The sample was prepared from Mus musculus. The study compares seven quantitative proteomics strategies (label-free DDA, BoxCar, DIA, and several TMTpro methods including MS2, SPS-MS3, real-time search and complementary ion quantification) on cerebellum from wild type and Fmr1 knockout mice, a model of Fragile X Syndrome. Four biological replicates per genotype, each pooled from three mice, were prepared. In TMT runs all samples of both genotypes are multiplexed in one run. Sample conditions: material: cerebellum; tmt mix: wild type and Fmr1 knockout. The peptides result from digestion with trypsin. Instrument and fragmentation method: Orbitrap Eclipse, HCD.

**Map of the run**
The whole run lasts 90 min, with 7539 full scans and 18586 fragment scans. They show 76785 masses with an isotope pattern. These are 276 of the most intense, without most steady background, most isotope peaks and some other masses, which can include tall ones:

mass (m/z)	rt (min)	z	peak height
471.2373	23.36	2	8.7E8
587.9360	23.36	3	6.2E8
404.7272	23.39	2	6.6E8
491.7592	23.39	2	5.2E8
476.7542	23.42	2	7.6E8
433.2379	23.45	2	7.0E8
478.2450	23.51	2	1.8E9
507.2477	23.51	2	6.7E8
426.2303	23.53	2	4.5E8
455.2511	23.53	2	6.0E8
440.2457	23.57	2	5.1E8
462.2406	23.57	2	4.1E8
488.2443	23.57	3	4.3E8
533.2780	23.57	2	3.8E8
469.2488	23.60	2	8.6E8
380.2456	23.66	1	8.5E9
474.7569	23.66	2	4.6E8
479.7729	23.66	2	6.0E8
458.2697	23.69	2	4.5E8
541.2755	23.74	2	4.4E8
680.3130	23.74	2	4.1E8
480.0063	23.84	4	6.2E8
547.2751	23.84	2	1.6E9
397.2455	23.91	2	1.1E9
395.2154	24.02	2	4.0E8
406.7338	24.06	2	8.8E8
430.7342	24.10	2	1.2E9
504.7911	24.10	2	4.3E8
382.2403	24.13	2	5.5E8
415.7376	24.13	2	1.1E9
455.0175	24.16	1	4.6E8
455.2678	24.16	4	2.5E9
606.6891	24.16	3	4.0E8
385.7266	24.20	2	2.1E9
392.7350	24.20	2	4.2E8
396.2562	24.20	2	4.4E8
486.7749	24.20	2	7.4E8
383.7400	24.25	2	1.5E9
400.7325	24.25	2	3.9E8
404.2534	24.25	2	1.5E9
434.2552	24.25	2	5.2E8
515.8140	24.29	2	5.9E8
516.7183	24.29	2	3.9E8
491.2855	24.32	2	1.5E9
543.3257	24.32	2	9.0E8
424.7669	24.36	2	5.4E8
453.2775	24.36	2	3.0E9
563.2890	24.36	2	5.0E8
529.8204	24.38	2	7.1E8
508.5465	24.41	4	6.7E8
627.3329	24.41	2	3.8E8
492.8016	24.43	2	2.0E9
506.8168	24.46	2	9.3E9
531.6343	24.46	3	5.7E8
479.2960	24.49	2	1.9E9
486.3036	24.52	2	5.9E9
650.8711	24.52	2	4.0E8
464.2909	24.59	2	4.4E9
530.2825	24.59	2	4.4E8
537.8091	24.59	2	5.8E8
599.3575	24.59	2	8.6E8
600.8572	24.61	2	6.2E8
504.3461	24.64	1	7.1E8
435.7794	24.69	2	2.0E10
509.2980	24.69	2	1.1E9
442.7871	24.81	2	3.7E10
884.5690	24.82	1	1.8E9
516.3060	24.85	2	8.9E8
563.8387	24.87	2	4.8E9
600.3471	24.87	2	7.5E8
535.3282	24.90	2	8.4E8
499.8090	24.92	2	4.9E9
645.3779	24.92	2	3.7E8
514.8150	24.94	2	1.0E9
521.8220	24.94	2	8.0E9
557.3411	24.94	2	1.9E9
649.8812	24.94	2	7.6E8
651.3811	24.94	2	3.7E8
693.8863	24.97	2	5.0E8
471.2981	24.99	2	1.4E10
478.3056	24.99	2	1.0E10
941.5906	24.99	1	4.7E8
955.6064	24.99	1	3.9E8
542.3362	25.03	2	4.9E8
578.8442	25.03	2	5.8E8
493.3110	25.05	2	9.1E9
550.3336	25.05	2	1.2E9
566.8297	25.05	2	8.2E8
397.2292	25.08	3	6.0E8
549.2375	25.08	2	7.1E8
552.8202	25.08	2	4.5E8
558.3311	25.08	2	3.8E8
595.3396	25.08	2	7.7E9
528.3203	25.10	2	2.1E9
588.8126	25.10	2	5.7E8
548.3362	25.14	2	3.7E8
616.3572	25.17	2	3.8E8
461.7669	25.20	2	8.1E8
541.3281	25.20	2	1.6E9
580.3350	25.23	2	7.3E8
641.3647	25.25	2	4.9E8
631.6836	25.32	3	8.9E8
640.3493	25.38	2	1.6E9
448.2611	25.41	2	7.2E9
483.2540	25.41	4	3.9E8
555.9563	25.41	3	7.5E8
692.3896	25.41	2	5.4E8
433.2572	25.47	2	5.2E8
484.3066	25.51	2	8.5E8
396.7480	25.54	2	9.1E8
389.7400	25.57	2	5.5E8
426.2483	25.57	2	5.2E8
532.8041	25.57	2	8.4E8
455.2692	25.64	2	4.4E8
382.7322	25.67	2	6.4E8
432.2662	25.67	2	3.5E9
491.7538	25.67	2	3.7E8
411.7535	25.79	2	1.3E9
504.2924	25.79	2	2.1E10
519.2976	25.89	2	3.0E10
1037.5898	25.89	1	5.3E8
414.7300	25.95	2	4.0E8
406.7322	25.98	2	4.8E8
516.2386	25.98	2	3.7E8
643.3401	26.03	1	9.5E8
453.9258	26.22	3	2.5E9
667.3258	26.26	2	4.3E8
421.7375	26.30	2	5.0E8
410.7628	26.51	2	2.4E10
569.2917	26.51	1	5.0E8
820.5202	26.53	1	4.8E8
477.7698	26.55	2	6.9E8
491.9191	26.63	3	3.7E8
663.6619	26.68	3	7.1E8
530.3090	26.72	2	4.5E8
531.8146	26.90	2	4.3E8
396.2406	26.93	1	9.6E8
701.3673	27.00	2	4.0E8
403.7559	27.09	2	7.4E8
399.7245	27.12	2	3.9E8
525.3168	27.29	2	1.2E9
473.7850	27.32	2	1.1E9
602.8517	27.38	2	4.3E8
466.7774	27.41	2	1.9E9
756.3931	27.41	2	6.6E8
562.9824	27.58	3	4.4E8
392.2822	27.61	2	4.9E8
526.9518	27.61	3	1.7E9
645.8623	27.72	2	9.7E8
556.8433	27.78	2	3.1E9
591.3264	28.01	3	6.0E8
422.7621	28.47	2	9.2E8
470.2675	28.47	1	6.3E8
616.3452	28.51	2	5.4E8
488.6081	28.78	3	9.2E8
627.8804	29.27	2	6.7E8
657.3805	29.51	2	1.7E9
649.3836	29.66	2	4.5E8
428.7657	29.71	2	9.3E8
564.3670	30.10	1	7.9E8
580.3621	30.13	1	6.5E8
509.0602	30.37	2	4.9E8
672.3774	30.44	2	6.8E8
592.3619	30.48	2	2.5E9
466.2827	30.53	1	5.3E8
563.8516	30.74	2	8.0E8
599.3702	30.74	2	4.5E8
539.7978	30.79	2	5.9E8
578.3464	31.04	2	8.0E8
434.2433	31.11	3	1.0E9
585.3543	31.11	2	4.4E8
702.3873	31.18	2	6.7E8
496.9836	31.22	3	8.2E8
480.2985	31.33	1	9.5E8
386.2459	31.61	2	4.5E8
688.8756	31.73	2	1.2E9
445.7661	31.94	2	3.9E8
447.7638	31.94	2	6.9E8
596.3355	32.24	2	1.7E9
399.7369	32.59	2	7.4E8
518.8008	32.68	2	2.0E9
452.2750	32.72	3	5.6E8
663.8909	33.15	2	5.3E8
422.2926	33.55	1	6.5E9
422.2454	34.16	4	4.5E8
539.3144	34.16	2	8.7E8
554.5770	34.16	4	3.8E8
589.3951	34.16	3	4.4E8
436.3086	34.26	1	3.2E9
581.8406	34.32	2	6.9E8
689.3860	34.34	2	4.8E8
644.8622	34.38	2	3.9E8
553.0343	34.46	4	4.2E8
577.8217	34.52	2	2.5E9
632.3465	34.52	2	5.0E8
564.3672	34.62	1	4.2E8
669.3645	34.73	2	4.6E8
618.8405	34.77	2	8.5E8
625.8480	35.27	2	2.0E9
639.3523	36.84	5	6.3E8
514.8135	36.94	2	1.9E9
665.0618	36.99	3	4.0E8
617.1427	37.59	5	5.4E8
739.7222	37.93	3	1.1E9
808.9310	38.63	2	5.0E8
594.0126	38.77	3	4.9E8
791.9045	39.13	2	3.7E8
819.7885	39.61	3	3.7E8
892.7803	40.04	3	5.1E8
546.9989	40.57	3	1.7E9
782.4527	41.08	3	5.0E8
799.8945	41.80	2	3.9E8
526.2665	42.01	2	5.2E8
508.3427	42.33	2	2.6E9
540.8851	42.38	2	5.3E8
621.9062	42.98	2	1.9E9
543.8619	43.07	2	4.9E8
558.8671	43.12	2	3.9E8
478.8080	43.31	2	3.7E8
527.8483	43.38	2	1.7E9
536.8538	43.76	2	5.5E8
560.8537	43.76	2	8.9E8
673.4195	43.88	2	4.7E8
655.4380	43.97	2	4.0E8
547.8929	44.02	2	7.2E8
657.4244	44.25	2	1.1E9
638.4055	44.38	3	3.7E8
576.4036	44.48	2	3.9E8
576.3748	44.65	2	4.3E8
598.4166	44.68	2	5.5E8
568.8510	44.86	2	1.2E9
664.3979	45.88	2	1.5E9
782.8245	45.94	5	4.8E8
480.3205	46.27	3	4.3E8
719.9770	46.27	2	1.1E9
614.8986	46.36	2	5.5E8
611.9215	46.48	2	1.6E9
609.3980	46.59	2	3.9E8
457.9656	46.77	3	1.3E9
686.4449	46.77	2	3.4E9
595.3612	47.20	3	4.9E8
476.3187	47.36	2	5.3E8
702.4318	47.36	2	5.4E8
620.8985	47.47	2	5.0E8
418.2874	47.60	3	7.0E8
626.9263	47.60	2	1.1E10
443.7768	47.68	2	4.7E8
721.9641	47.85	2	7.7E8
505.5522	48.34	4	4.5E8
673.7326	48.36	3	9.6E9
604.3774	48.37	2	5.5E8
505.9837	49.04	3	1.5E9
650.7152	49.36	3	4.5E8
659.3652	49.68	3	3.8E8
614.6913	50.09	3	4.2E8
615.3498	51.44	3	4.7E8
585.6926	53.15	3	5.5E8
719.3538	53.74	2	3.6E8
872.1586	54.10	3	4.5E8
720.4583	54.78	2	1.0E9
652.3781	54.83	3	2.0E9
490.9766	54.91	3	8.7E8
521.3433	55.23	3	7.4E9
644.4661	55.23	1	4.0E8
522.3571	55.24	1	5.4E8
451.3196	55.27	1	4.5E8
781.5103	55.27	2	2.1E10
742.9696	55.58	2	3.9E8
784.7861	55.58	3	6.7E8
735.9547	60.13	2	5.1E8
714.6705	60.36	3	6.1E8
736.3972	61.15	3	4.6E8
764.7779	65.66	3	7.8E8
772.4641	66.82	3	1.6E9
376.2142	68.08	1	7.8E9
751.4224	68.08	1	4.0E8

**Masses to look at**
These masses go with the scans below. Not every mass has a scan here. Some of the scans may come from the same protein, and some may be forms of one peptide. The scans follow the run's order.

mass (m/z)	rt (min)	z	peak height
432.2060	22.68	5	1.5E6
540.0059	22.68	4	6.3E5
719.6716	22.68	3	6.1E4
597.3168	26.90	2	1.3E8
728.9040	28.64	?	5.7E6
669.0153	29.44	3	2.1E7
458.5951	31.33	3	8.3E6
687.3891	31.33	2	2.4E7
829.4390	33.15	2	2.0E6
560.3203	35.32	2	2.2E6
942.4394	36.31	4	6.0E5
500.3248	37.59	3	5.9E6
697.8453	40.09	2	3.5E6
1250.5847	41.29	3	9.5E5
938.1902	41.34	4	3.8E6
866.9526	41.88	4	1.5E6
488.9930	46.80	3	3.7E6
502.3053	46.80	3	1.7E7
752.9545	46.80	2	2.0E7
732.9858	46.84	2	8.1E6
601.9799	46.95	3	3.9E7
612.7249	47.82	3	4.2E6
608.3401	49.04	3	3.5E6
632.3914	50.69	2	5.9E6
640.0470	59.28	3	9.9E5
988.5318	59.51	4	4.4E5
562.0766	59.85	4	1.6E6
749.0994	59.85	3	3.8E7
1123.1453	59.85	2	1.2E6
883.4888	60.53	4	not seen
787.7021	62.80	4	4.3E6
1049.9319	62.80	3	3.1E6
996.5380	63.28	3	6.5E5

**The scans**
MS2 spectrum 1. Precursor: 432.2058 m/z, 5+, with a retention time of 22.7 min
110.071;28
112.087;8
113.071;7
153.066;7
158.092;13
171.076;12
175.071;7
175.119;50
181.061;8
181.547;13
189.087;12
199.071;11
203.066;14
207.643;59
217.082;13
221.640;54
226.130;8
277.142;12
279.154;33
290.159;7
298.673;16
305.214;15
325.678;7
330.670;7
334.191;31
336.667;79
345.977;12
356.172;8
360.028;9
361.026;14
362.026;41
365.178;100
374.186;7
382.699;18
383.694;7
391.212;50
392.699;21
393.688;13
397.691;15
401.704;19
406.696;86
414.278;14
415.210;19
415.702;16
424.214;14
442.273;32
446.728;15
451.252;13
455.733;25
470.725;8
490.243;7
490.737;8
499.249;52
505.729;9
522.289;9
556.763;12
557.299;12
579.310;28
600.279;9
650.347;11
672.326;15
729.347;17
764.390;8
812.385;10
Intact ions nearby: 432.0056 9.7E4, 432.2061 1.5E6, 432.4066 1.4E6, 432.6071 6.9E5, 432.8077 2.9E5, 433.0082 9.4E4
Sequence: [+304.2071]-HDDGTQSDSENAGAHRR
Match confidence: near certain, 99%
Assignments:
y1+: 175.119
y5++: 298.673
y6++: 334.191
y7++: 391.212
y8++: 455.733
y9++: 499.249
y10++: 556.763
y11++: 600.279
b1+: 442.273
b1++: 221.640
b2+: 557.299
b2++: 279.154
b3+: 672.326
b3++: 336.667
b4+: 729.347
b4++: 365.178
b5++: 415.702
y1-NH3+: 158.092
y3-NH3+: 451.252
y3-NH3++: 226.130
y4-NH3+: 522.289
y5-NH3+: 579.310
y5-NH3++: 290.159
y6-NH3+: 650.347
y6-NH3++: 325.678
y7-NH3+: 764.390
y7-NH3++: 382.699
y8-H2O++: 446.728
y9-H2O++: 490.243
y9-NH3++: 490.737
b4-H2O++: 356.172
b5-H2O+: 812.385
b5-H2O++: 406.696
b6-H2O++: 470.725
a1+: 414.278
int SD-CO: 175.071
int SE-CO: 189.087
int SE-H2O: 199.071
int SD: 203.066
int SE: 217.082
H immonium: 110.071
R-NH3 immonium: 112.087
cleaved tag: 305.214

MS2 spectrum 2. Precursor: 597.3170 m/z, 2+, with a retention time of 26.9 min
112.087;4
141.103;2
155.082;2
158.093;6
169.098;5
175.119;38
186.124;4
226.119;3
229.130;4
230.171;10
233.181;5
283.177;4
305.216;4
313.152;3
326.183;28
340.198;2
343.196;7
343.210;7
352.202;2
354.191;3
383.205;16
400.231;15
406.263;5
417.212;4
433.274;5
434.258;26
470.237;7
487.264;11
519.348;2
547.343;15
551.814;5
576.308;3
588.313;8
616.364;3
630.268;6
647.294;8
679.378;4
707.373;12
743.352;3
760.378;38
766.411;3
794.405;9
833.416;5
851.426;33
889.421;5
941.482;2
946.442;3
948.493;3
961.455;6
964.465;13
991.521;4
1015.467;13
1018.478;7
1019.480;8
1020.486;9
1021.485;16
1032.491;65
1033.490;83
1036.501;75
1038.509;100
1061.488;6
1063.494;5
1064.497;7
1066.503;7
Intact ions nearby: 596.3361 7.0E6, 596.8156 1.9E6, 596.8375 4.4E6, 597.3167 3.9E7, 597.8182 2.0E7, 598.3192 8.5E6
Sequence: [+304.2071]-ELC[+57.0215]SGPAR
Match confidence: near certain, 99%
Assignments:
y1+: 175.119
y3+: 343.210
y4+: 400.231
y5+: 487.264
y6+: 647.294
y7+: 760.378
b1+: 434.258
b2+: 547.343
b3+: 707.373
b4+: 794.405
b5+: 851.426
y1-NH3+: 158.093
y2-NH3+: 229.130
y3-NH3+: 326.183
y4-NH3+: 383.205
y5-NH3+: 470.237
y6-NH3+: 630.268
y7-NH3+: 743.352
b5-H2O+: 833.416
a1+: 406.263
a2+: 519.348
a3+: 679.378
a4+: 766.411
precursor-H2O++: 588.313
int GPA: 226.119
int SGPA: 313.152
R-NH3 immonium: 112.087
cleaved tag: 305.216

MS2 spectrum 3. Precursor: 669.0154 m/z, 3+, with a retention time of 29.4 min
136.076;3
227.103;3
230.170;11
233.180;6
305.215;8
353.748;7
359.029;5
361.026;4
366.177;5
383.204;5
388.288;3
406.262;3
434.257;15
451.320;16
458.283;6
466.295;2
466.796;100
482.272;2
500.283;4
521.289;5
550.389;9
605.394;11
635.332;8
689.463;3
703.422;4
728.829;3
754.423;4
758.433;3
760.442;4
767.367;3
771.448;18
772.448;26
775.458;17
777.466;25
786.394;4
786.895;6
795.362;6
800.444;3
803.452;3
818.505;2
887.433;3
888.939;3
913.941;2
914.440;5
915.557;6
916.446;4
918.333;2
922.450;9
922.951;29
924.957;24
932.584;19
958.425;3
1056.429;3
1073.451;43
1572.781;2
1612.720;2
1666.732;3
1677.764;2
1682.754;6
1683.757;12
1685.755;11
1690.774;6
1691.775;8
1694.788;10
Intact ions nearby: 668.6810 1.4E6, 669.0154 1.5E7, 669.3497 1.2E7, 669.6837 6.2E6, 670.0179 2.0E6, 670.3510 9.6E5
Sequence: [+304.2071]-ESNC[+57.0215]YDPERVK[+304.2071]
Match confidence: near certain, 99%
Assignments:
y1+: 451.320
y2+: 550.389
y3++: 353.748
y5+: 932.584
y5++: 466.796
y10++: 786.394
b1+: 434.257
b2+: 521.289
b3+: 635.332
b4+: 795.362
b5+: 958.425
b6+: 1073.451
y3-NH3+: 689.463
y4-NH3+: 818.505
y5-NH3+: 915.557
y5-NH3++: 458.283
b6-NH3+: 1056.429
a1+: 406.262
a4+: 767.367
int PE: 227.103
int PER: 383.204
int PERV: 482.272
Y immonium: 136.076
cleaved tag: 305.215
y10++ 13C: 786.895

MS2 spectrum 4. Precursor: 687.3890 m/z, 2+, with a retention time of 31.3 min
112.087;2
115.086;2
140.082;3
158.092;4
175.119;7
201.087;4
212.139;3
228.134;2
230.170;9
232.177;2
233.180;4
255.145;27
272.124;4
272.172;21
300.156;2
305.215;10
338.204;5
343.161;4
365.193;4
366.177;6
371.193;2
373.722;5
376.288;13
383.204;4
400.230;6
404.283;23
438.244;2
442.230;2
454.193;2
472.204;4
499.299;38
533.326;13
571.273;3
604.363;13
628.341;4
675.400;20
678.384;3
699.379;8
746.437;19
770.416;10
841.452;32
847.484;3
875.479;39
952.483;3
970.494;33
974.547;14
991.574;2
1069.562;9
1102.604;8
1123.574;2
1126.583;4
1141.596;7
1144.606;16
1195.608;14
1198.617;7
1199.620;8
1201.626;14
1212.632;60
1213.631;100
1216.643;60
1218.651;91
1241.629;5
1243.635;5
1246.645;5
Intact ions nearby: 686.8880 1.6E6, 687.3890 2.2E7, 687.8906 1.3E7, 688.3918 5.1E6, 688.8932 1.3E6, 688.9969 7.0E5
Sequence: [+304.2071]-VEAAAEVQPR
Match confidence: near certain, 99%
Assignments:
y1+: 175.119
y2+: 272.172
y3+: 400.230
y4+: 499.299
y5+: 628.341
y6+: 699.379
y7+: 770.416
y8+: 841.452
y9+: 970.494
b1+: 404.283
b2+: 533.326
b3+: 604.363
b4+: 675.400
b5+: 746.437
b6+: 875.479
b7+: 974.547
b8+: 1102.604
y1-NH3+: 158.092
y2-NH3+: 255.145
y3-NH3+: 383.204
y9-H2O+: 952.483
a1+: 376.288
a6+: 847.484
precursor-H2O++: 678.384
int EA: 201.087
int VQ: 228.134
int EAA: 272.124
int AEV: 300.156
int EAAA: 343.161
int AAEV: 371.193
R-NH3 immonium: 112.087
cleaved tag: 305.215

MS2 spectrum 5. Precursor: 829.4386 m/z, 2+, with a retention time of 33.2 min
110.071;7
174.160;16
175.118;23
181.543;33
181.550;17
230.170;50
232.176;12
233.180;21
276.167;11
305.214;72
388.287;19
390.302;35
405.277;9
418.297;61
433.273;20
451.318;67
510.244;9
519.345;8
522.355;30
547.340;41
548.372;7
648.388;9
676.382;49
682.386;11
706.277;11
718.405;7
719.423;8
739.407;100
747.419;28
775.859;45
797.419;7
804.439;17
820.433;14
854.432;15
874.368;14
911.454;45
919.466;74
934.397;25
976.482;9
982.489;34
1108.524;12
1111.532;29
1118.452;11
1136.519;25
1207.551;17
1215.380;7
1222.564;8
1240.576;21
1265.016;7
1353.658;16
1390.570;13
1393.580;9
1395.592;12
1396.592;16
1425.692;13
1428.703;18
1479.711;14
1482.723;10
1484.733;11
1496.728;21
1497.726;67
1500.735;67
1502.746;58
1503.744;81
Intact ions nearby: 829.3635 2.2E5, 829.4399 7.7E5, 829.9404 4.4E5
Sequence: [+304.2071]-LEEAGDGC[+57.0215]AK[+304.2071]
Match confidence: near certain, 99%
Assignments:
y1+: 451.318
y2+: 522.355
y3+: 682.386
y4+: 739.407
y5+: 854.432
y6+: 911.454
y7+: 982.489
y8+: 1111.532
y9+: 1240.576
b1+: 418.297
b2+: 547.340
b3+: 676.382
b4+: 747.419
b5+: 804.439
b6+: 919.466
b7+: 976.482
b8+: 1136.519
b9+: 1207.551
y9-H2O+: 1222.564
a1+: 390.302
a2+: 519.345
a3+: 648.388
a4+: 719.423
a8+: 1108.524
precursor-H2O++: 820.433
cleaved tag: 305.214

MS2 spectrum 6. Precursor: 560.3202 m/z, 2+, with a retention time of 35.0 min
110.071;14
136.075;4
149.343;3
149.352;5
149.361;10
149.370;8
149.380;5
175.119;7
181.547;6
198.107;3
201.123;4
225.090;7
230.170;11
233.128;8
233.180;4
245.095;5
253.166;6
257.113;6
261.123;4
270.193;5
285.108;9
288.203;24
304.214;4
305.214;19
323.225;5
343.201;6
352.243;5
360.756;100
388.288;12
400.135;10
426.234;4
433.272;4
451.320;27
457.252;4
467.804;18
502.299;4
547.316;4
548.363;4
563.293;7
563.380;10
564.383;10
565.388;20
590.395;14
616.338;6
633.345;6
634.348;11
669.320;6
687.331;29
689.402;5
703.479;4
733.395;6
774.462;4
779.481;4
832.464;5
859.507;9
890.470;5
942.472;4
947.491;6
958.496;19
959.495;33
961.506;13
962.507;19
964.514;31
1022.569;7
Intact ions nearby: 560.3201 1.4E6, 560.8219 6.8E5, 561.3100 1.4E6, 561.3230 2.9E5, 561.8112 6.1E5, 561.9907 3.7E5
Sequence: not identified

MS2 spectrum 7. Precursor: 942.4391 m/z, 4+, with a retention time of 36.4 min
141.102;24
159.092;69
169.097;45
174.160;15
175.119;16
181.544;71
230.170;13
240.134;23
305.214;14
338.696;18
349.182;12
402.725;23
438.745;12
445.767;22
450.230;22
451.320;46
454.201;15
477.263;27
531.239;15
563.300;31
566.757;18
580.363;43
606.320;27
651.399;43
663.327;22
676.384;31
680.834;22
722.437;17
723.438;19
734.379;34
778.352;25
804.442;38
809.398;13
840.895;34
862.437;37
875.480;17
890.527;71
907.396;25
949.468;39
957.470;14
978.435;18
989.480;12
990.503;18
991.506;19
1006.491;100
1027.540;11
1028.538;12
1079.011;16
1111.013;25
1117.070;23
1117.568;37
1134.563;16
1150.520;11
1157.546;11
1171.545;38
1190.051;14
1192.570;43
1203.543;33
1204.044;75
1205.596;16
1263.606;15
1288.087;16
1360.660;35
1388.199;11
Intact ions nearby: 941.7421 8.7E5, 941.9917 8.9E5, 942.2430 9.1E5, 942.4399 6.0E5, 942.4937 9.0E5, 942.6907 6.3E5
Sequence: [+304.2071]-GDGEDEATAVM[+15.9949]GARPAQQDGEPAWGSGAGAGVTSSR via the M+1 peak
Match confidence: very likely, 90%
Assignments:
y1+: 175.119
y3+: 349.182
y4+: 450.230
y6+: 606.320
y8+: 734.379
y10+: 862.437
y11+: 949.468
y12+: 1006.491
y13+: 1192.570
y14+: 1263.606
y15+: 1360.660
y15++: 680.834
b2+: 477.263
b4+: 663.327
b5+: 778.352
b6+: 907.396
b7+: 978.435
b9+: 1150.520
b14++: 840.895
b21++: 1203.543
W immonium: 159.092
cleaved tag: 305.214
b21++ 13C: 1204.044

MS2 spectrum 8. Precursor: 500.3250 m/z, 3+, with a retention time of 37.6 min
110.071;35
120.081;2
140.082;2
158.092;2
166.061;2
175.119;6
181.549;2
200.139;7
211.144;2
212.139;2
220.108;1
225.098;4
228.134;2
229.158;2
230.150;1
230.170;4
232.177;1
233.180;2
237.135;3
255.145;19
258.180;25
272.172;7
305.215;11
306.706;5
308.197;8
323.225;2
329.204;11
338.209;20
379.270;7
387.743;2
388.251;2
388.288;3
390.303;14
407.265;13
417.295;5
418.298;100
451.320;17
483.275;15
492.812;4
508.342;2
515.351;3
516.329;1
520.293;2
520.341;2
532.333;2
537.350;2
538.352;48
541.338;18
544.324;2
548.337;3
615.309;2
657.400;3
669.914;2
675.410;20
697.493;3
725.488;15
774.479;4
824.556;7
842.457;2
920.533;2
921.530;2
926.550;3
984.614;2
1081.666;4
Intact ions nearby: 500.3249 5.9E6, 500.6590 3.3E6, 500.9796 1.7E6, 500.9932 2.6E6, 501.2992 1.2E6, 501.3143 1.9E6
Sequence: [+304.2071]-IPPLVHSK[+304.2071]
Match confidence: near certain, 99%
Assignments:
y1+: 451.320
y2+: 538.352
y3+: 675.410
y3++: 338.209
y4+: 774.479
y4++: 387.743
y6+: 984.614
y6++: 492.812
y7+: 1081.666
y7++: 541.338
b1+: 418.298
b2+: 515.351
b4+: 725.488
b5+: 824.556
y2-H2O+: 520.341
y3-H2O+: 657.400
y3-H2O++: 329.204
y7-H2O++: 532.333
a1+: 390.303
a4+: 697.493
int PL: 211.144
int HS: 225.098
int VH: 237.135
int PPL: 308.197
int PPLV: 407.265
int PPLVH: 544.324
H immonium: 110.071
cleaved tag: 305.215

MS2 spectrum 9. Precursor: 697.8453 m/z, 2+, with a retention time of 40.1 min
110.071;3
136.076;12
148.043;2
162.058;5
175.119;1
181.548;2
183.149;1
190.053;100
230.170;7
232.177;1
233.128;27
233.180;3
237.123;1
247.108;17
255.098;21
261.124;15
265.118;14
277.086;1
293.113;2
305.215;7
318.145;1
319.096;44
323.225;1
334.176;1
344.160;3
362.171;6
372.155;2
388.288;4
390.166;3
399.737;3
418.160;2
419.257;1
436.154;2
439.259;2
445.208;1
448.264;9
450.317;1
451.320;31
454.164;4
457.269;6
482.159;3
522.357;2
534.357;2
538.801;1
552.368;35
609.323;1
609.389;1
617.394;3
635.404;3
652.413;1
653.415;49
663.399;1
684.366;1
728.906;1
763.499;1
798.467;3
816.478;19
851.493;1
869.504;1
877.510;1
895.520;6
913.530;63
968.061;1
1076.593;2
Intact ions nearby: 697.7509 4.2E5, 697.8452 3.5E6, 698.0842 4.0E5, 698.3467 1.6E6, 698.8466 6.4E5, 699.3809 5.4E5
Sequence: [+42.0106]-M[+15.9949]EYPYTTK[+304.2071]
Match confidence: near certain, 99%
Assignments:
y1+: 451.320
y2+: 552.368
y3+: 653.415
y4+: 816.478
y5+: 913.530
y5++: 457.269
y6+: 1076.593
y6++: 538.801
b1+: 190.053
b2+: 319.096
b3+: 482.159
y2-H2O+: 534.357
y3-H2O+: 635.404
y4-H2O+: 798.467
y4-H2O++: 399.737
y5-H2O+: 895.520
y5-H2O++: 448.264
b2-CH4SO+: 255.098
b3-CH4SO+: 418.160
a1+: 162.058
a3+: 454.164
int YP-CO: 233.128
int YT-CO: 237.123
int YT-H2O: 247.108
int YP: 261.124
int YT: 265.118
int EY: 293.113
int PYT-H2O: 344.160
int PYT: 362.171
int EYP-H2O: 372.155
int EYP: 390.166
Y immonium: 136.076
cleaved tag: 305.215

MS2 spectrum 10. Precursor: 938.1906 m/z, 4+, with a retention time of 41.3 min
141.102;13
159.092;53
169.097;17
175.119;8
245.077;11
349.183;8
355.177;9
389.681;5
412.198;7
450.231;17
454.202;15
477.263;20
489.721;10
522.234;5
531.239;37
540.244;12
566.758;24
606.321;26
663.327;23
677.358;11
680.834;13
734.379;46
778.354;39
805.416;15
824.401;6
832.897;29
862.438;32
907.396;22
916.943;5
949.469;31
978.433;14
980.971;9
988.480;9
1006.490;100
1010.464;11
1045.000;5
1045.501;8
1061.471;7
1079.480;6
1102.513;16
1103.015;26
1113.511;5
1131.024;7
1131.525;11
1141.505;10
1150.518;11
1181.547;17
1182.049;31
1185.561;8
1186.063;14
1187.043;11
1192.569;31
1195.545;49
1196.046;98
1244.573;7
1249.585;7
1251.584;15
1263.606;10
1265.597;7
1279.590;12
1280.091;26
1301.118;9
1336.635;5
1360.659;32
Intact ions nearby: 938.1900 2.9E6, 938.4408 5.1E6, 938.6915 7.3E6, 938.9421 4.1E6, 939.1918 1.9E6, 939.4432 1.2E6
Sequence: [+304.2071]-GDGEDEATAVMGARPAQQDGEPAWGSGAGAGVTSSR
Match confidence: near certain, 99%
Assignments:
y1+: 175.119
y3+: 349.183
y4+: 450.231
y6+: 606.321
y7+: 677.358
y8+: 734.379
y9+: 805.416
y10+: 862.438
y11+: 949.469
y12+: 1006.490
y13+: 1192.569
y14+: 1263.606
y15+: 1360.659
y15++: 680.834
y25++: 1185.561
b2+: 477.263
b4+: 663.327
b5+: 778.354
b6+: 907.396
b7+: 978.433
b8+: 1079.480
b9+: 1150.518
b10+: 1249.585
b14++: 832.897
b16++: 916.943
b17++: 980.971
b18++: 1045.000
b19++: 1102.513
b20++: 1131.024
b21++: 1195.545
b23++: 1279.590
y12-H2O+: 988.480
b8-H2O+: 1061.471
b21-NH3++: 1187.043
int PA-CO: 141.102
int PA: 169.097
int ED: 245.077
int PAW: 355.177
int PAWG: 412.198
int PAQQD: 540.244
W immonium: 159.092
b18++ 13C: 1045.501
b19++ 13C: 1103.015
b20++ 13C: 1131.525
y25++ 13C: 1186.063
b21++ 13C: 1196.046
b23++ 13C: 1280.091

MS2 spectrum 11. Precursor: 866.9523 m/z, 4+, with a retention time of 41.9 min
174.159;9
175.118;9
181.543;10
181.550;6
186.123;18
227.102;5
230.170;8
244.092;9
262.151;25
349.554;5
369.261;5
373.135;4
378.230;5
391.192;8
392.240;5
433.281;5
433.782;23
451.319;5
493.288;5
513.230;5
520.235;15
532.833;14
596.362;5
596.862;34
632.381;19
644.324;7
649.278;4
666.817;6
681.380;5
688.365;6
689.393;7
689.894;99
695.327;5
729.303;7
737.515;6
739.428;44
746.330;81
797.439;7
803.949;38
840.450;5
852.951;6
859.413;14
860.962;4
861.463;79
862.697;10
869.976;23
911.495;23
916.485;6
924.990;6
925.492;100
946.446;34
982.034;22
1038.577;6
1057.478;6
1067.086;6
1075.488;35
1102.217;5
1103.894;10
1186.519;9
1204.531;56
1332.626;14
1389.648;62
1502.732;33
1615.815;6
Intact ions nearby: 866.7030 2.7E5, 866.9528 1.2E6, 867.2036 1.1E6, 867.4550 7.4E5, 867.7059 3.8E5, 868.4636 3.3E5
Sequence: no reliable match

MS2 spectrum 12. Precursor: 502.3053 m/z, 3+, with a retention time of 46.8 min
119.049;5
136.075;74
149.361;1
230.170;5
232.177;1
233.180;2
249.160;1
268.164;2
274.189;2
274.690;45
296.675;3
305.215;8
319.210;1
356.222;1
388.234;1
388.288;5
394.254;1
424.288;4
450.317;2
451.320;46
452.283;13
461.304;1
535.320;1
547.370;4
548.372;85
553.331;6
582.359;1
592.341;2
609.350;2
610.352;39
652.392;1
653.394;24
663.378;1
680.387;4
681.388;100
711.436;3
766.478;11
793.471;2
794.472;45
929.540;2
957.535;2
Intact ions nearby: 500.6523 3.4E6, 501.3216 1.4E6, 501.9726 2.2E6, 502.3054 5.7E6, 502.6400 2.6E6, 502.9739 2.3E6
Sequence: [+304.2071]-FTGALYPK[+304.2071]
Match confidence: near certain, 99%
Assignments:
y1+: 451.320
y2+: 548.372
y2++: 274.690
y3+: 711.436
y3++: 356.222
b1+: 452.283
b2+: 553.331
b3+: 610.352
b4+: 681.388
b5+: 794.472
b6+: 957.535
b2-H2O+: 535.320
b3-H2O+: 592.341
b4-H2O+: 663.378
a1+: 424.288
a3+: 582.359
a4+: 653.394
a5+: 766.478
a6+: 929.540
Y immonium: 136.075
cleaved tag: 305.215

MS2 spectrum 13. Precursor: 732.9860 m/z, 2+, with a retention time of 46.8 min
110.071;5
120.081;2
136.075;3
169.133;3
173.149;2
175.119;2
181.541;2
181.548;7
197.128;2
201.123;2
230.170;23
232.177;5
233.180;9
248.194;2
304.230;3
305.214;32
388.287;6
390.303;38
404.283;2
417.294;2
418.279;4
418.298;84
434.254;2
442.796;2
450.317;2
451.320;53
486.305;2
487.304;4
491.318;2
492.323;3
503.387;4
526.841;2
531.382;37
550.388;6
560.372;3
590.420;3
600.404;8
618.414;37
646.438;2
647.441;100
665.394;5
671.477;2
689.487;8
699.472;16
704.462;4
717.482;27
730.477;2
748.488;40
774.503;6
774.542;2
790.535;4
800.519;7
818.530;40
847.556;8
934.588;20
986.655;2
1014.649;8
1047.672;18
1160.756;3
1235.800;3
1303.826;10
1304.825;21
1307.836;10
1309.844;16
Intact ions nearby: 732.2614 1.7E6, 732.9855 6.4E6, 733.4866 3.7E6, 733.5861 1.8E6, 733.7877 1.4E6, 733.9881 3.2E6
Sequence: [+304.2071]-IISVTPVK[+304.2071]
Match confidence: near certain, 99%
Assignments:
y1+: 451.320
y2+: 550.388
y3+: 647.441
y4+: 748.488
y5+: 847.556
y6+: 934.588
y7+: 1047.672
b1+: 418.298
b2+: 531.382
b3+: 618.414
b4+: 717.482
b5+: 818.530
b7+: 1014.649
y4-H2O+: 730.477
b3-H2O+: 600.404
b4-H2O+: 699.472
b5-H2O+: 800.519
a1+: 390.303
a2+: 503.387
a3+: 590.420
a4+: 689.487
a5+: 790.535
a7+: 986.655
int PV-CO: 169.133
int PV: 197.128
int IS: 201.123
cleaved tag: 305.214

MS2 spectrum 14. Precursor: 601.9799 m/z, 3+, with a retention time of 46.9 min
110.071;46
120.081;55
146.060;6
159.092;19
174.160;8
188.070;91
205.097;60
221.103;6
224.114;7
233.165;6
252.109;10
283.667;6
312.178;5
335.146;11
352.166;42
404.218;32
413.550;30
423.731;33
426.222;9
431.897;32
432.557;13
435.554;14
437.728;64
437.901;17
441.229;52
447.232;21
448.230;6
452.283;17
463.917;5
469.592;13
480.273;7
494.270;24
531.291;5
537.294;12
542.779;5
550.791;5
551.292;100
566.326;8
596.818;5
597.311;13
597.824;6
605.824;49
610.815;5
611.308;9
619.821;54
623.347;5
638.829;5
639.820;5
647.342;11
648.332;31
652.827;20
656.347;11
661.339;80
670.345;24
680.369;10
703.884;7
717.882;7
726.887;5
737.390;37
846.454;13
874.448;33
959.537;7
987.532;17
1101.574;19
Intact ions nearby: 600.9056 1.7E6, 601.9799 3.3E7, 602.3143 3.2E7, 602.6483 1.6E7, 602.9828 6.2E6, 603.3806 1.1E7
Sequence: [+304.2071]-FNGGGHINHTIFW
Match confidence: near certain, 99%
Assignments:
y1+: 205.097
y2+: 352.166
b1+: 452.283
b2+: 566.326
b3+: 623.347
b4+: 680.369
b5+: 737.390
b6+: 874.448
b6++: 437.728
b7+: 987.532
b7++: 494.270
b8+: 1101.574
b8++: 551.292
b9++: 619.821
b10++: 670.345
b11++: 726.887
b8-NH3++: 542.779
b9-H2O++: 610.815
b9-NH3++: 611.308
b10-H2O++: 661.339
b11-H2O++: 717.882
a6+: 846.454
a7+: 959.537
int NH-CO: 224.114
int NH: 252.109
H immonium: 110.071
F immonium: 120.081
W immonium: 159.092

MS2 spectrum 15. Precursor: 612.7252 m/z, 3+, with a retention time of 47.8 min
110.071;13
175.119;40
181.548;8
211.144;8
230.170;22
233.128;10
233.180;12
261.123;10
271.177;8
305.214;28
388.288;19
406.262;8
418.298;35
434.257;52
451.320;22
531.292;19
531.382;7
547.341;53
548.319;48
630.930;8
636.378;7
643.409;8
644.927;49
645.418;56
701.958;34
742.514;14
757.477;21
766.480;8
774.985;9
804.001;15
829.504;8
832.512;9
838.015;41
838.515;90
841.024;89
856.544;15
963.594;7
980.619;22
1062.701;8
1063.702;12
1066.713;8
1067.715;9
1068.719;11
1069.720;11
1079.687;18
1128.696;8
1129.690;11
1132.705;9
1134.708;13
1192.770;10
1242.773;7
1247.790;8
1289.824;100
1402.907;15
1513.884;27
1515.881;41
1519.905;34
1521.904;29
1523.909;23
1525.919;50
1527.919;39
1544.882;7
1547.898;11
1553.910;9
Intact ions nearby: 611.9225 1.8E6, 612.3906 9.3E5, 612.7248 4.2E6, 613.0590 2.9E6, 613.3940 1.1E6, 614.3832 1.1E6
Sequence: [+304.2071]-Q[+0.9840]LPLVK[+304.2071]PYLR
Match confidence: near certain, 99%
Assignments:
y1+: 175.119
y4+: 548.319
y5+: 980.619
y6+: 1079.687
y7+: 1192.770
y8+: 1289.824
y8++: 645.418
y9+: 1402.907
y9++: 701.958
b1+: 434.257
b2+: 547.341
b4+: 757.477
b5+: 856.544
b6++: 644.927
b8++: 774.985
y2-NH3+: 271.177
y4-NH3+: 531.292
y5-NH3+: 963.594
a1+: 406.262
int LP: 211.144
int PY-CO: 233.128
int PY: 261.123
int PLVK[+304.2071]: 742.514
cleaved tag: 305.214

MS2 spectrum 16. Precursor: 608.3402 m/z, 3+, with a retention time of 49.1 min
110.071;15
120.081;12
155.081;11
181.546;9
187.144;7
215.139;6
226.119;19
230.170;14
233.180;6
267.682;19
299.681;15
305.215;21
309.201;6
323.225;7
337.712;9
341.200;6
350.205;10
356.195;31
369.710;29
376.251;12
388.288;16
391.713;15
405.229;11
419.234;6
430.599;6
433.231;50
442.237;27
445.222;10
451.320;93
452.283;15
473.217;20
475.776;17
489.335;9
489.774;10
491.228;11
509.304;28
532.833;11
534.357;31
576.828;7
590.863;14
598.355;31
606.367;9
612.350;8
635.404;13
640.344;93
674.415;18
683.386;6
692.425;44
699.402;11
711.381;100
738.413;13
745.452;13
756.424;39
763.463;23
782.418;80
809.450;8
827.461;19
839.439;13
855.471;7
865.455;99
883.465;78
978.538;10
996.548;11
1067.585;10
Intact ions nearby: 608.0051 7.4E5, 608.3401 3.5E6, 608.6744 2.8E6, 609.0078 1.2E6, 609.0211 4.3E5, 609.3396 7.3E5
Sequence: [+304.2071]-FGMAATLAGTM[+15.9949]K[+304.2071]
Match confidence: near certain, 99%
Assignments:
y1+: 451.320
y2+: 598.355
y2++: 299.681
y3+: 699.402
y3++: 350.205
y4+: 756.424
y5+: 827.461
b1+: 452.283
b2+: 509.304
b3+: 640.344
b4+: 711.381
b5+: 782.418
b6+: 883.465
b7+: 996.548
b8+: 1067.585
y2-CH4SO+: 534.357
y2-CH4SO++: 267.682
y3-CH4SO+: 635.404
y3-H2O++: 341.200
y4-CH4SO+: 692.425
y4-H2O+: 738.413
y4-H2O++: 369.710
y5-CH4SO+: 763.463
y5-H2O+: 809.450
y5-H2O++: 405.229
b6-H2O+: 865.455
b7-H2O+: 978.538
a3+: 612.350
a4+: 683.386
a6+: 855.471
int TL-CO: 187.144
int TL: 215.139
F immonium: 120.081
cleaved tag: 305.215

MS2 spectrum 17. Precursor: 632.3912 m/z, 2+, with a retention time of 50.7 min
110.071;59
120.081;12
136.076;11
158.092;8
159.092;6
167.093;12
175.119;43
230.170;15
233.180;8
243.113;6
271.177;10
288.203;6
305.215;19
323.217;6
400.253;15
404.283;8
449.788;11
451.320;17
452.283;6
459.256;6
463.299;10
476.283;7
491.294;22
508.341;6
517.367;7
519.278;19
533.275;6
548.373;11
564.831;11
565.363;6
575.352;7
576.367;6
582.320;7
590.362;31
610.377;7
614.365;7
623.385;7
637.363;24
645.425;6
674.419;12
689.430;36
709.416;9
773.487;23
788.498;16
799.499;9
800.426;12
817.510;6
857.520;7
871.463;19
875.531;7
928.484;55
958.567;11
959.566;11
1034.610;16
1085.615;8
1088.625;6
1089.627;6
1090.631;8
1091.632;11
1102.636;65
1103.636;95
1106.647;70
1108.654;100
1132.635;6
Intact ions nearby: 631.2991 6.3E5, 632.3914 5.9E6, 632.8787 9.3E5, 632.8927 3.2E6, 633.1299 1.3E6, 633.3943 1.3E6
Sequence: [+304.2071]-WVVVSTLR
Match confidence: near certain, 99%
Assignments:
y1+: 175.119
y2+: 288.203
y4+: 476.283
y5+: 575.352
y6+: 674.419
y7+: 773.487
b1+: 491.294
b2+: 590.362
b3+: 689.430
b4+: 788.498
b5+: 875.531
y1-NH3+: 158.092
y2-NH3+: 271.177
y4-NH3+: 459.256
b5-H2O+: 857.520
b6-H2O+: 958.567
a1+: 463.299
precursor-H2O++: 623.385
W immonium: 159.092
cleaved tag: 305.215
b6-H2O+ 13C: 959.566

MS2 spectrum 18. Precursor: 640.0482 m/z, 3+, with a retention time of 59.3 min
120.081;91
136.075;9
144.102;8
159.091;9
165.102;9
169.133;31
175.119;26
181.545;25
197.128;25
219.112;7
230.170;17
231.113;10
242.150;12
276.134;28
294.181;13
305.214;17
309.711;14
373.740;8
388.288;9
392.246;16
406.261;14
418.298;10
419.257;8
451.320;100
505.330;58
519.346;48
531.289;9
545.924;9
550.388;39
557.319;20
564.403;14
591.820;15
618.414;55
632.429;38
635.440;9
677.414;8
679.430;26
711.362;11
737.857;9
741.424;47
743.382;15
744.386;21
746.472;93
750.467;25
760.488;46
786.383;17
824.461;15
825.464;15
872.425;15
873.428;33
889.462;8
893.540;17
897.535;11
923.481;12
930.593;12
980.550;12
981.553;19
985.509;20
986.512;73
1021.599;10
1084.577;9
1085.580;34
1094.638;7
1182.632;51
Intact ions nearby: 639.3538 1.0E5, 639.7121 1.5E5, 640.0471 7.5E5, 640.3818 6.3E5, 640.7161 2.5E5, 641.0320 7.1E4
Sequence: [+304.2071]-SILQFQFAEVK[+304.2071]
Match confidence: near certain, 99%
Assignments:
y1+: 451.320
y2+: 550.388
y3+: 679.430
y4+: 750.467
y5+: 897.535
b1+: 392.246
b2+: 505.330
b3+: 618.414
b4+: 746.472
b5+: 893.540
b6+: 1021.599
F immonium: 120.081
cleaved tag: 305.214

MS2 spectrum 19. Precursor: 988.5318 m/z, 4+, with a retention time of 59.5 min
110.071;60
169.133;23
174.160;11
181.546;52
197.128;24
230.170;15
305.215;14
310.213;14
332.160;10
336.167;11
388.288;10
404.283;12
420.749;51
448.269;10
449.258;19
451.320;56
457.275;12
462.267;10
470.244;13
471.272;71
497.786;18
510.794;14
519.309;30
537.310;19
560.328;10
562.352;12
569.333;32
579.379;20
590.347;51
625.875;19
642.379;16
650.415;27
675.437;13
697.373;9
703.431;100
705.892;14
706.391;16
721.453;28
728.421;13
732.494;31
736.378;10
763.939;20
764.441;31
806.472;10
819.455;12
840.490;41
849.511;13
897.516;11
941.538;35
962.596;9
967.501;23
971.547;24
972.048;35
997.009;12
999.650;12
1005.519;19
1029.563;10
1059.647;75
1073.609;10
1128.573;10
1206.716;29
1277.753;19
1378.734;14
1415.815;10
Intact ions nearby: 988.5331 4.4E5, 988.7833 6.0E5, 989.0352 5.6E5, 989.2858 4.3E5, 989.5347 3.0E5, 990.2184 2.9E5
Sequence: [+304.2071]-VDAIHTPVLC[+57.0215]LNAADDPFSPVHAFPLQAAQK[+304.2071]
Match confidence: near certain, 99%
Assignments:
y1+: 451.320
y2+: 579.379
y3+: 650.415
y4+: 721.453
y5+: 849.511
y6+: 962.596
y7+: 1059.647
y8+: 1206.716
y9+: 1277.753
y15++: 971.547
b1+: 404.283
b2+: 519.309
b3+: 590.347
b4+: 703.431
b5+: 840.490
b5++: 420.749
b6+: 941.538
b6++: 471.272
b8++: 569.333
b9++: 625.875
b10++: 705.892
b12++: 819.455
b16++: 1005.519
b6-H2O++: 462.267
b7-H2O++: 510.794
b8-H2O++: 560.328
b16-NH3++: 997.009
a3+: 562.352
a4+: 675.437
int PV-CO: 169.133
int PV: 197.128
int PVL: 310.213
int PFS: 332.160
int HTP: 336.167
int PVLC[+57.0215]: 470.244
int PVLC[+57.0215]LN: 697.373
H immonium: 110.071
cleaved tag: 305.215
b10++ 13C: 706.391
y15++ 13C: 972.048

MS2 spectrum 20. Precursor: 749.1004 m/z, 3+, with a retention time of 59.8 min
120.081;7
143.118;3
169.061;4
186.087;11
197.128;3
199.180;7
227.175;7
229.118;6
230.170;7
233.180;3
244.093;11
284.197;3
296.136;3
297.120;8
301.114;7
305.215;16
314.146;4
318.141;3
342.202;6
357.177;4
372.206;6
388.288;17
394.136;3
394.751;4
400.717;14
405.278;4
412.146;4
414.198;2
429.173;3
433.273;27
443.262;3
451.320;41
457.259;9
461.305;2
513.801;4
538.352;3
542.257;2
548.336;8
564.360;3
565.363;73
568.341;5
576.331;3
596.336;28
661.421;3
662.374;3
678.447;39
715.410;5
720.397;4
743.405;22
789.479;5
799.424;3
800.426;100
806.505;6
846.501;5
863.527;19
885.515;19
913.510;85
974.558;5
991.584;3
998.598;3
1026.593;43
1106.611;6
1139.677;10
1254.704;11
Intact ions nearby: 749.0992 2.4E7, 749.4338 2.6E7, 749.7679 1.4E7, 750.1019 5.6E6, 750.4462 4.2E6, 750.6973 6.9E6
Sequence: [+304.2071]-QYFGILLDQGQLNK[+304.2071]
Match confidence: near certain, 99%
Assignments:
y1+: 451.320
y2+: 565.363
y3+: 678.447
y4+: 806.505
y5+: 863.527
y6+: 991.584
y7+: 1106.611
b1+: 433.273
b2+: 596.336
b3+: 743.405
b4+: 800.426
b5+: 913.510
b6+: 1026.593
b7+: 1139.677
b8+: 1254.704
y2-NH3+: 548.336
y3-NH3+: 661.421
y4-NH3+: 789.479
y5-NH3+: 846.501
y6-NH3+: 974.558
a1+: 405.278
a2+: 568.341
a3+: 715.410
a5+: 885.515
a6+: 998.598
int QG: 186.087
int IL-CO: 199.180
int IL: 227.175
int LD: 229.118
int DQ: 244.093
int GIL: 284.197
int DQG: 301.114
int QGQ: 314.146
int LLD: 342.202
int LDQ: 357.177
int LDQG: 414.198
int DQGQ: 429.173
F immonium: 120.081
cleaved tag: 305.215

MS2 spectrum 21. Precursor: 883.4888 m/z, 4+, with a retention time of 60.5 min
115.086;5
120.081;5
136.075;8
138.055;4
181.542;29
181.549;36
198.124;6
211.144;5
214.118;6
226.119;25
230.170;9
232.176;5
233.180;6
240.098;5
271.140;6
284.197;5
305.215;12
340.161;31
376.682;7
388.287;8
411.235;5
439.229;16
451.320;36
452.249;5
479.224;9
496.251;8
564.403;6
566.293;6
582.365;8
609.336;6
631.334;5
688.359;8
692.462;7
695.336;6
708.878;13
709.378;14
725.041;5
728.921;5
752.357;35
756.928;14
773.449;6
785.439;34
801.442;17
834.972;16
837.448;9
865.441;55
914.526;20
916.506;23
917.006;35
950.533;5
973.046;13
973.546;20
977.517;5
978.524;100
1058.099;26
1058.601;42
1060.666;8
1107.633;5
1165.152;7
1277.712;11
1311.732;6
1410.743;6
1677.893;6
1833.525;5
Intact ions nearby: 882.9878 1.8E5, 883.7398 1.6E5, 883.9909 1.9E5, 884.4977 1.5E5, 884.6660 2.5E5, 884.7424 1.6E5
Sequence: [+304.2071]-M[+15.9949]GGEGLLPQNVGLLYVGGYERPFAQIK[+304.2071]
Match confidence: near certain, 99%
Assignments:
y1+: 451.320
y2+: 564.403
y3+: 692.462
y7++: 582.365
y10++: 756.928
y11++: 785.439
y12++: 834.972
y13++: 916.506
y14++: 973.046
y16++: 1058.099
y17++: 1107.633
b1+: 452.249
b3+: 566.293
b4+: 695.336
b5+: 752.357
b6+: 865.441
b7+: 978.524
b4-CH4SO+: 631.334
b5-CH4SO+: 688.359
b6-CH4SO+: 801.442
b7-CH4SO+: 914.526
a6+: 837.448
a7+: 950.533
int PQ-CO: 198.124
int LP: 211.144
int NV: 214.118
int PQ: 226.119
int NVG: 271.140
int GLL: 284.197
int PQN: 340.161
int PQNV: 439.229
int PQNVG: 496.251
int PQNVGL: 609.336
F immonium: 120.081
Y immonium: 136.075
cleaved tag: 305.215
y13++ 13C: 917.006
y14++ 13C: 973.546
y16++ 13C: 1058.601

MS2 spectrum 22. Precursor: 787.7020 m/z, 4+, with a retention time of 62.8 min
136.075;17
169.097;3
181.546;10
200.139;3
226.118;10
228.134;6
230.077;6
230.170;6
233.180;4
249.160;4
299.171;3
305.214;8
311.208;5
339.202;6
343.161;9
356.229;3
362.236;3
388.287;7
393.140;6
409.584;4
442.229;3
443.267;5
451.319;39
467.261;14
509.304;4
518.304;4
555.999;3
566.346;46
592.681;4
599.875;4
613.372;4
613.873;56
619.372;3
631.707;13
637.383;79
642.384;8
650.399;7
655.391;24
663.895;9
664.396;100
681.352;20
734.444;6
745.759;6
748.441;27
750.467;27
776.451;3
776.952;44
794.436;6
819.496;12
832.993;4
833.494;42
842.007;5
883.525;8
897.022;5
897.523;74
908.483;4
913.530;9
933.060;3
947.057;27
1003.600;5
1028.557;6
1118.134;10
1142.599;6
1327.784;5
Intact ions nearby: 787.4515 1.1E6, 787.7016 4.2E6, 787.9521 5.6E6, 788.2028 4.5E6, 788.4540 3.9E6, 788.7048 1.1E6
Sequence: [+304.2071]-GFGDLK[+304.2071]TPAGLQVLNDYLADK[+304.2071]
Match confidence: near certain, 99%
Assignments:
y1+: 451.319
y2+: 566.346
y3+: 637.383
y4+: 750.467
y5+: 913.530
y6+: 1028.557
y7+: 1142.599
b1+: 362.236
b2+: 509.304
b4+: 681.352
b5+: 794.436
b6++: 613.873
b7+: 1327.784
b7++: 664.396
b9++: 748.441
b10++: 776.952
b11++: 833.494
b12++: 897.523
b13++: 947.057
b14++: 1003.600
b16++: 1118.134
y3-H2O+: 619.372
b7-H2O++: 655.391
int PA: 169.097
int QV-CO: 200.139
int PAG: 226.118
int QV: 228.134
int ND: 230.077
int GLQ: 299.171
int PAGL: 339.202
int LND: 343.161
int NDY: 393.140
int VLND: 442.229
int PAGLQ: 467.261
Y immonium: 136.075
cleaved tag: 305.214

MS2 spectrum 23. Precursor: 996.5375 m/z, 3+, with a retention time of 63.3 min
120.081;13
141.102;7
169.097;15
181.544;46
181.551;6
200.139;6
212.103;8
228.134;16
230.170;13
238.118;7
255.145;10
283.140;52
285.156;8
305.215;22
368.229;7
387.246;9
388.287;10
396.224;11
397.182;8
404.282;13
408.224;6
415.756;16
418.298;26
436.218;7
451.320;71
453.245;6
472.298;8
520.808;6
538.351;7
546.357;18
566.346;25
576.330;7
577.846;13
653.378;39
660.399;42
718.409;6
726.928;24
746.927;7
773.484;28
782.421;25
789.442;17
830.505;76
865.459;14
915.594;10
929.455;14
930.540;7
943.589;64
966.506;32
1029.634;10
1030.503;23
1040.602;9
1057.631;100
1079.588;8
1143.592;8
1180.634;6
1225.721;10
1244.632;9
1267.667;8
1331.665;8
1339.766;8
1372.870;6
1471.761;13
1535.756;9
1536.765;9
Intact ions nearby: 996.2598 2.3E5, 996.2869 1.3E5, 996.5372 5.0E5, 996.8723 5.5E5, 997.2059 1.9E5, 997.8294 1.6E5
Sequence: [+304.2071]-LQNLGINPANIGFSTLTM[+15.9949]ESDK[+304.2071]
Match confidence: near certain, 99%
Assignments:
y1+: 451.320
y2+: 566.346
y3+: 653.378
y4+: 782.421
y5+: 929.455
y6+: 1030.503
y7+: 1143.592
y8+: 1244.632
y9+: 1331.665
y11+: 1535.756
b1+: 418.298
b2+: 546.357
b3+: 660.399
b4+: 773.484
b5+: 830.505
b6+: 943.589
b7+: 1057.631
b9+: 1225.721
b10+: 1339.766
y5-CH4SO+: 865.459
y6-CH4SO+: 966.506
y7-CH4SO+: 1079.588
y8-CH4SO+: 1180.634
y9-CH4SO+: 1267.667
y11-CH4SO+: 1471.761
b7-NH3+: 1040.602
a6+: 915.594
a7+: 1029.634
int PA-CO: 141.102
int PA: 169.097
int NL-CO: 200.139
int NP: 212.103
int NL: 228.134
int NPA: 283.140
int NLG: 285.156
int INPA: 396.224
int NPAN: 397.182
int PANIG: 453.245
F immonium: 120.081
cleaved tag: 305.215
y11+ 13C: 1536.765

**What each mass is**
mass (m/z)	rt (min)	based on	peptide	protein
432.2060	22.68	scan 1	[+304.2071]-HDDGTQSDSENAGAHRR	Cep170
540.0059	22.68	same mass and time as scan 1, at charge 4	[+304.2071]-HDDGTQSDSENAGAHRR	Cep170
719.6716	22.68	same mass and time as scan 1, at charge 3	[+304.2071]-HDDGTQSDSENAGAHRR	Cep170
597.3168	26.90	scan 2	[+304.2071]-ELC[+57.0215]SGPAR	Rtn1
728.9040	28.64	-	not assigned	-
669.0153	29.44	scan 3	[+304.2071]-ESNC[+57.0215]YDPERVK[+304.2071]	Cltc
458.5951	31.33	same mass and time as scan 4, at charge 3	[+304.2071]-VEAAAEVQPR	Cep170
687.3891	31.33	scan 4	[+304.2071]-VEAAAEVQPR	Cep170
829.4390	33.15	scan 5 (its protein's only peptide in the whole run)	[+304.2071]-LEEAGDGC[+57.0215]AK[+304.2071]	Add1 (or a close relative) (rests on one peptide)
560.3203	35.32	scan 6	not assigned	-
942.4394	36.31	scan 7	[+304.2071]-GDGEDEATAVM[+15.9949]GARPAQQDGEPAWGSGAGAGVTSSR via the M+1 peak	Rtn1
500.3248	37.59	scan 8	[+304.2071]-IPPLVHSK[+304.2071]	Cep170
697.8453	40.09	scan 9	[+42.0106]-M[+15.9949]EYPYTTK[+304.2071]	Abhd1
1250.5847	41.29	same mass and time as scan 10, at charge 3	[+304.2071]-GDGEDEATAVMGARPAQQDGEPAWGSGAGAGVTSSR	Rtn1
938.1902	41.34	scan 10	[+304.2071]-GDGEDEATAVMGARPAQQDGEPAWGSGAGAGVTSSR	Rtn1
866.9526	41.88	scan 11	not assigned	-
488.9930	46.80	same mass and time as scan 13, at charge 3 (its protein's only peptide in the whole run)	[+304.2071]-IISVTPVK[+304.2071]	Pds5a (rests on one peptide)
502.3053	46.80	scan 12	[+304.2071]-FTGALYPK[+304.2071]	Dpp10
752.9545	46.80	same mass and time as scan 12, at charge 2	[+304.2071]-FTGALYPK[+304.2071]	Dpp10
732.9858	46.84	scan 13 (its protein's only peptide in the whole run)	[+304.2071]-IISVTPVK[+304.2071]	Pds5a (rests on one peptide)
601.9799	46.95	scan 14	[+304.2071]-FNGGGHINHTIFW	Sod2
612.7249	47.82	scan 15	[+304.2071]-Q[+0.9840]LPLVK[+304.2071]PYLR	Cltc
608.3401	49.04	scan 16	[+304.2071]-FGMAATLAGTM[+15.9949]K[+304.2071]	Acadvl
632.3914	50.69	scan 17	[+304.2071]-WVVVSTLR	Bcas3
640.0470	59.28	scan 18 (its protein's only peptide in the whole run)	[+304.2071]-SILQFQFAEVK[+304.2071]	Lrrfip1 (rests on one peptide)
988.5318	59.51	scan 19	[+304.2071]-VDAIHTPVLC[+57.0215]LNAADDPFSPVHAFPLQAAQK[+304.2071]	Abhd1
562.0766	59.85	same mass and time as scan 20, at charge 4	[+304.2071]-QYFGILLDQGQLNK[+304.2071]	Cltc
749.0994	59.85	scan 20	[+304.2071]-QYFGILLDQGQLNK[+304.2071]	Cltc
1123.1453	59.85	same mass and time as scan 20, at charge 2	[+304.2071]-QYFGILLDQGQLNK[+304.2071]	Cltc
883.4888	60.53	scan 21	[+304.2071]-M[+15.9949]GGEGLLPQNVGLLYVGGYERPFAQIK[+304.2071]	Rngtt
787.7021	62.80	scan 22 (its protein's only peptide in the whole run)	[+304.2071]-GFGDLK[+304.2071]TPAGLQVLNDYLADK[+304.2071]	Eef1b (rests on one peptide)
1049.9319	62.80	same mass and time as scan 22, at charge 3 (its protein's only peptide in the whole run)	[+304.2071]-GFGDLK[+304.2071]TPAGLQVLNDYLADK[+304.2071]	Eef1b (rests on one peptide)
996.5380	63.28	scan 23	[+304.2071]-LQNLGINPANIGFSTLTM[+15.9949]ESDK[+304.2071]	Cltc

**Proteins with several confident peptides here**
- Scans 1, 4 and 8: 3 peptides of Centrosomal protein of 170 kDa (Cep170, Q6A065). These scans cover residues 143-152, 372-388 and 1368-1375 of its 1588 residues.
- Scans 2, 7 and 10: 2 peptides of Reticulon-1 (Rtn1, Q8K0T0). These scans cover residues 26-69 of its 780 residues.
- Scans 3, 15, 20 and 23: 4 peptides of Clathrin heavy chain 1 (Cltc, Q68FD5). These scans cover residues 15-36, 416-429, 750-760 and 1444-1453 of its 1675 residues.
- Scans 9 and 19: 2 peptides of Protein ABHD1 (Abhd1, Q9QZC8). These scans cover residues 1-8 and 322-352 of its 412 residues.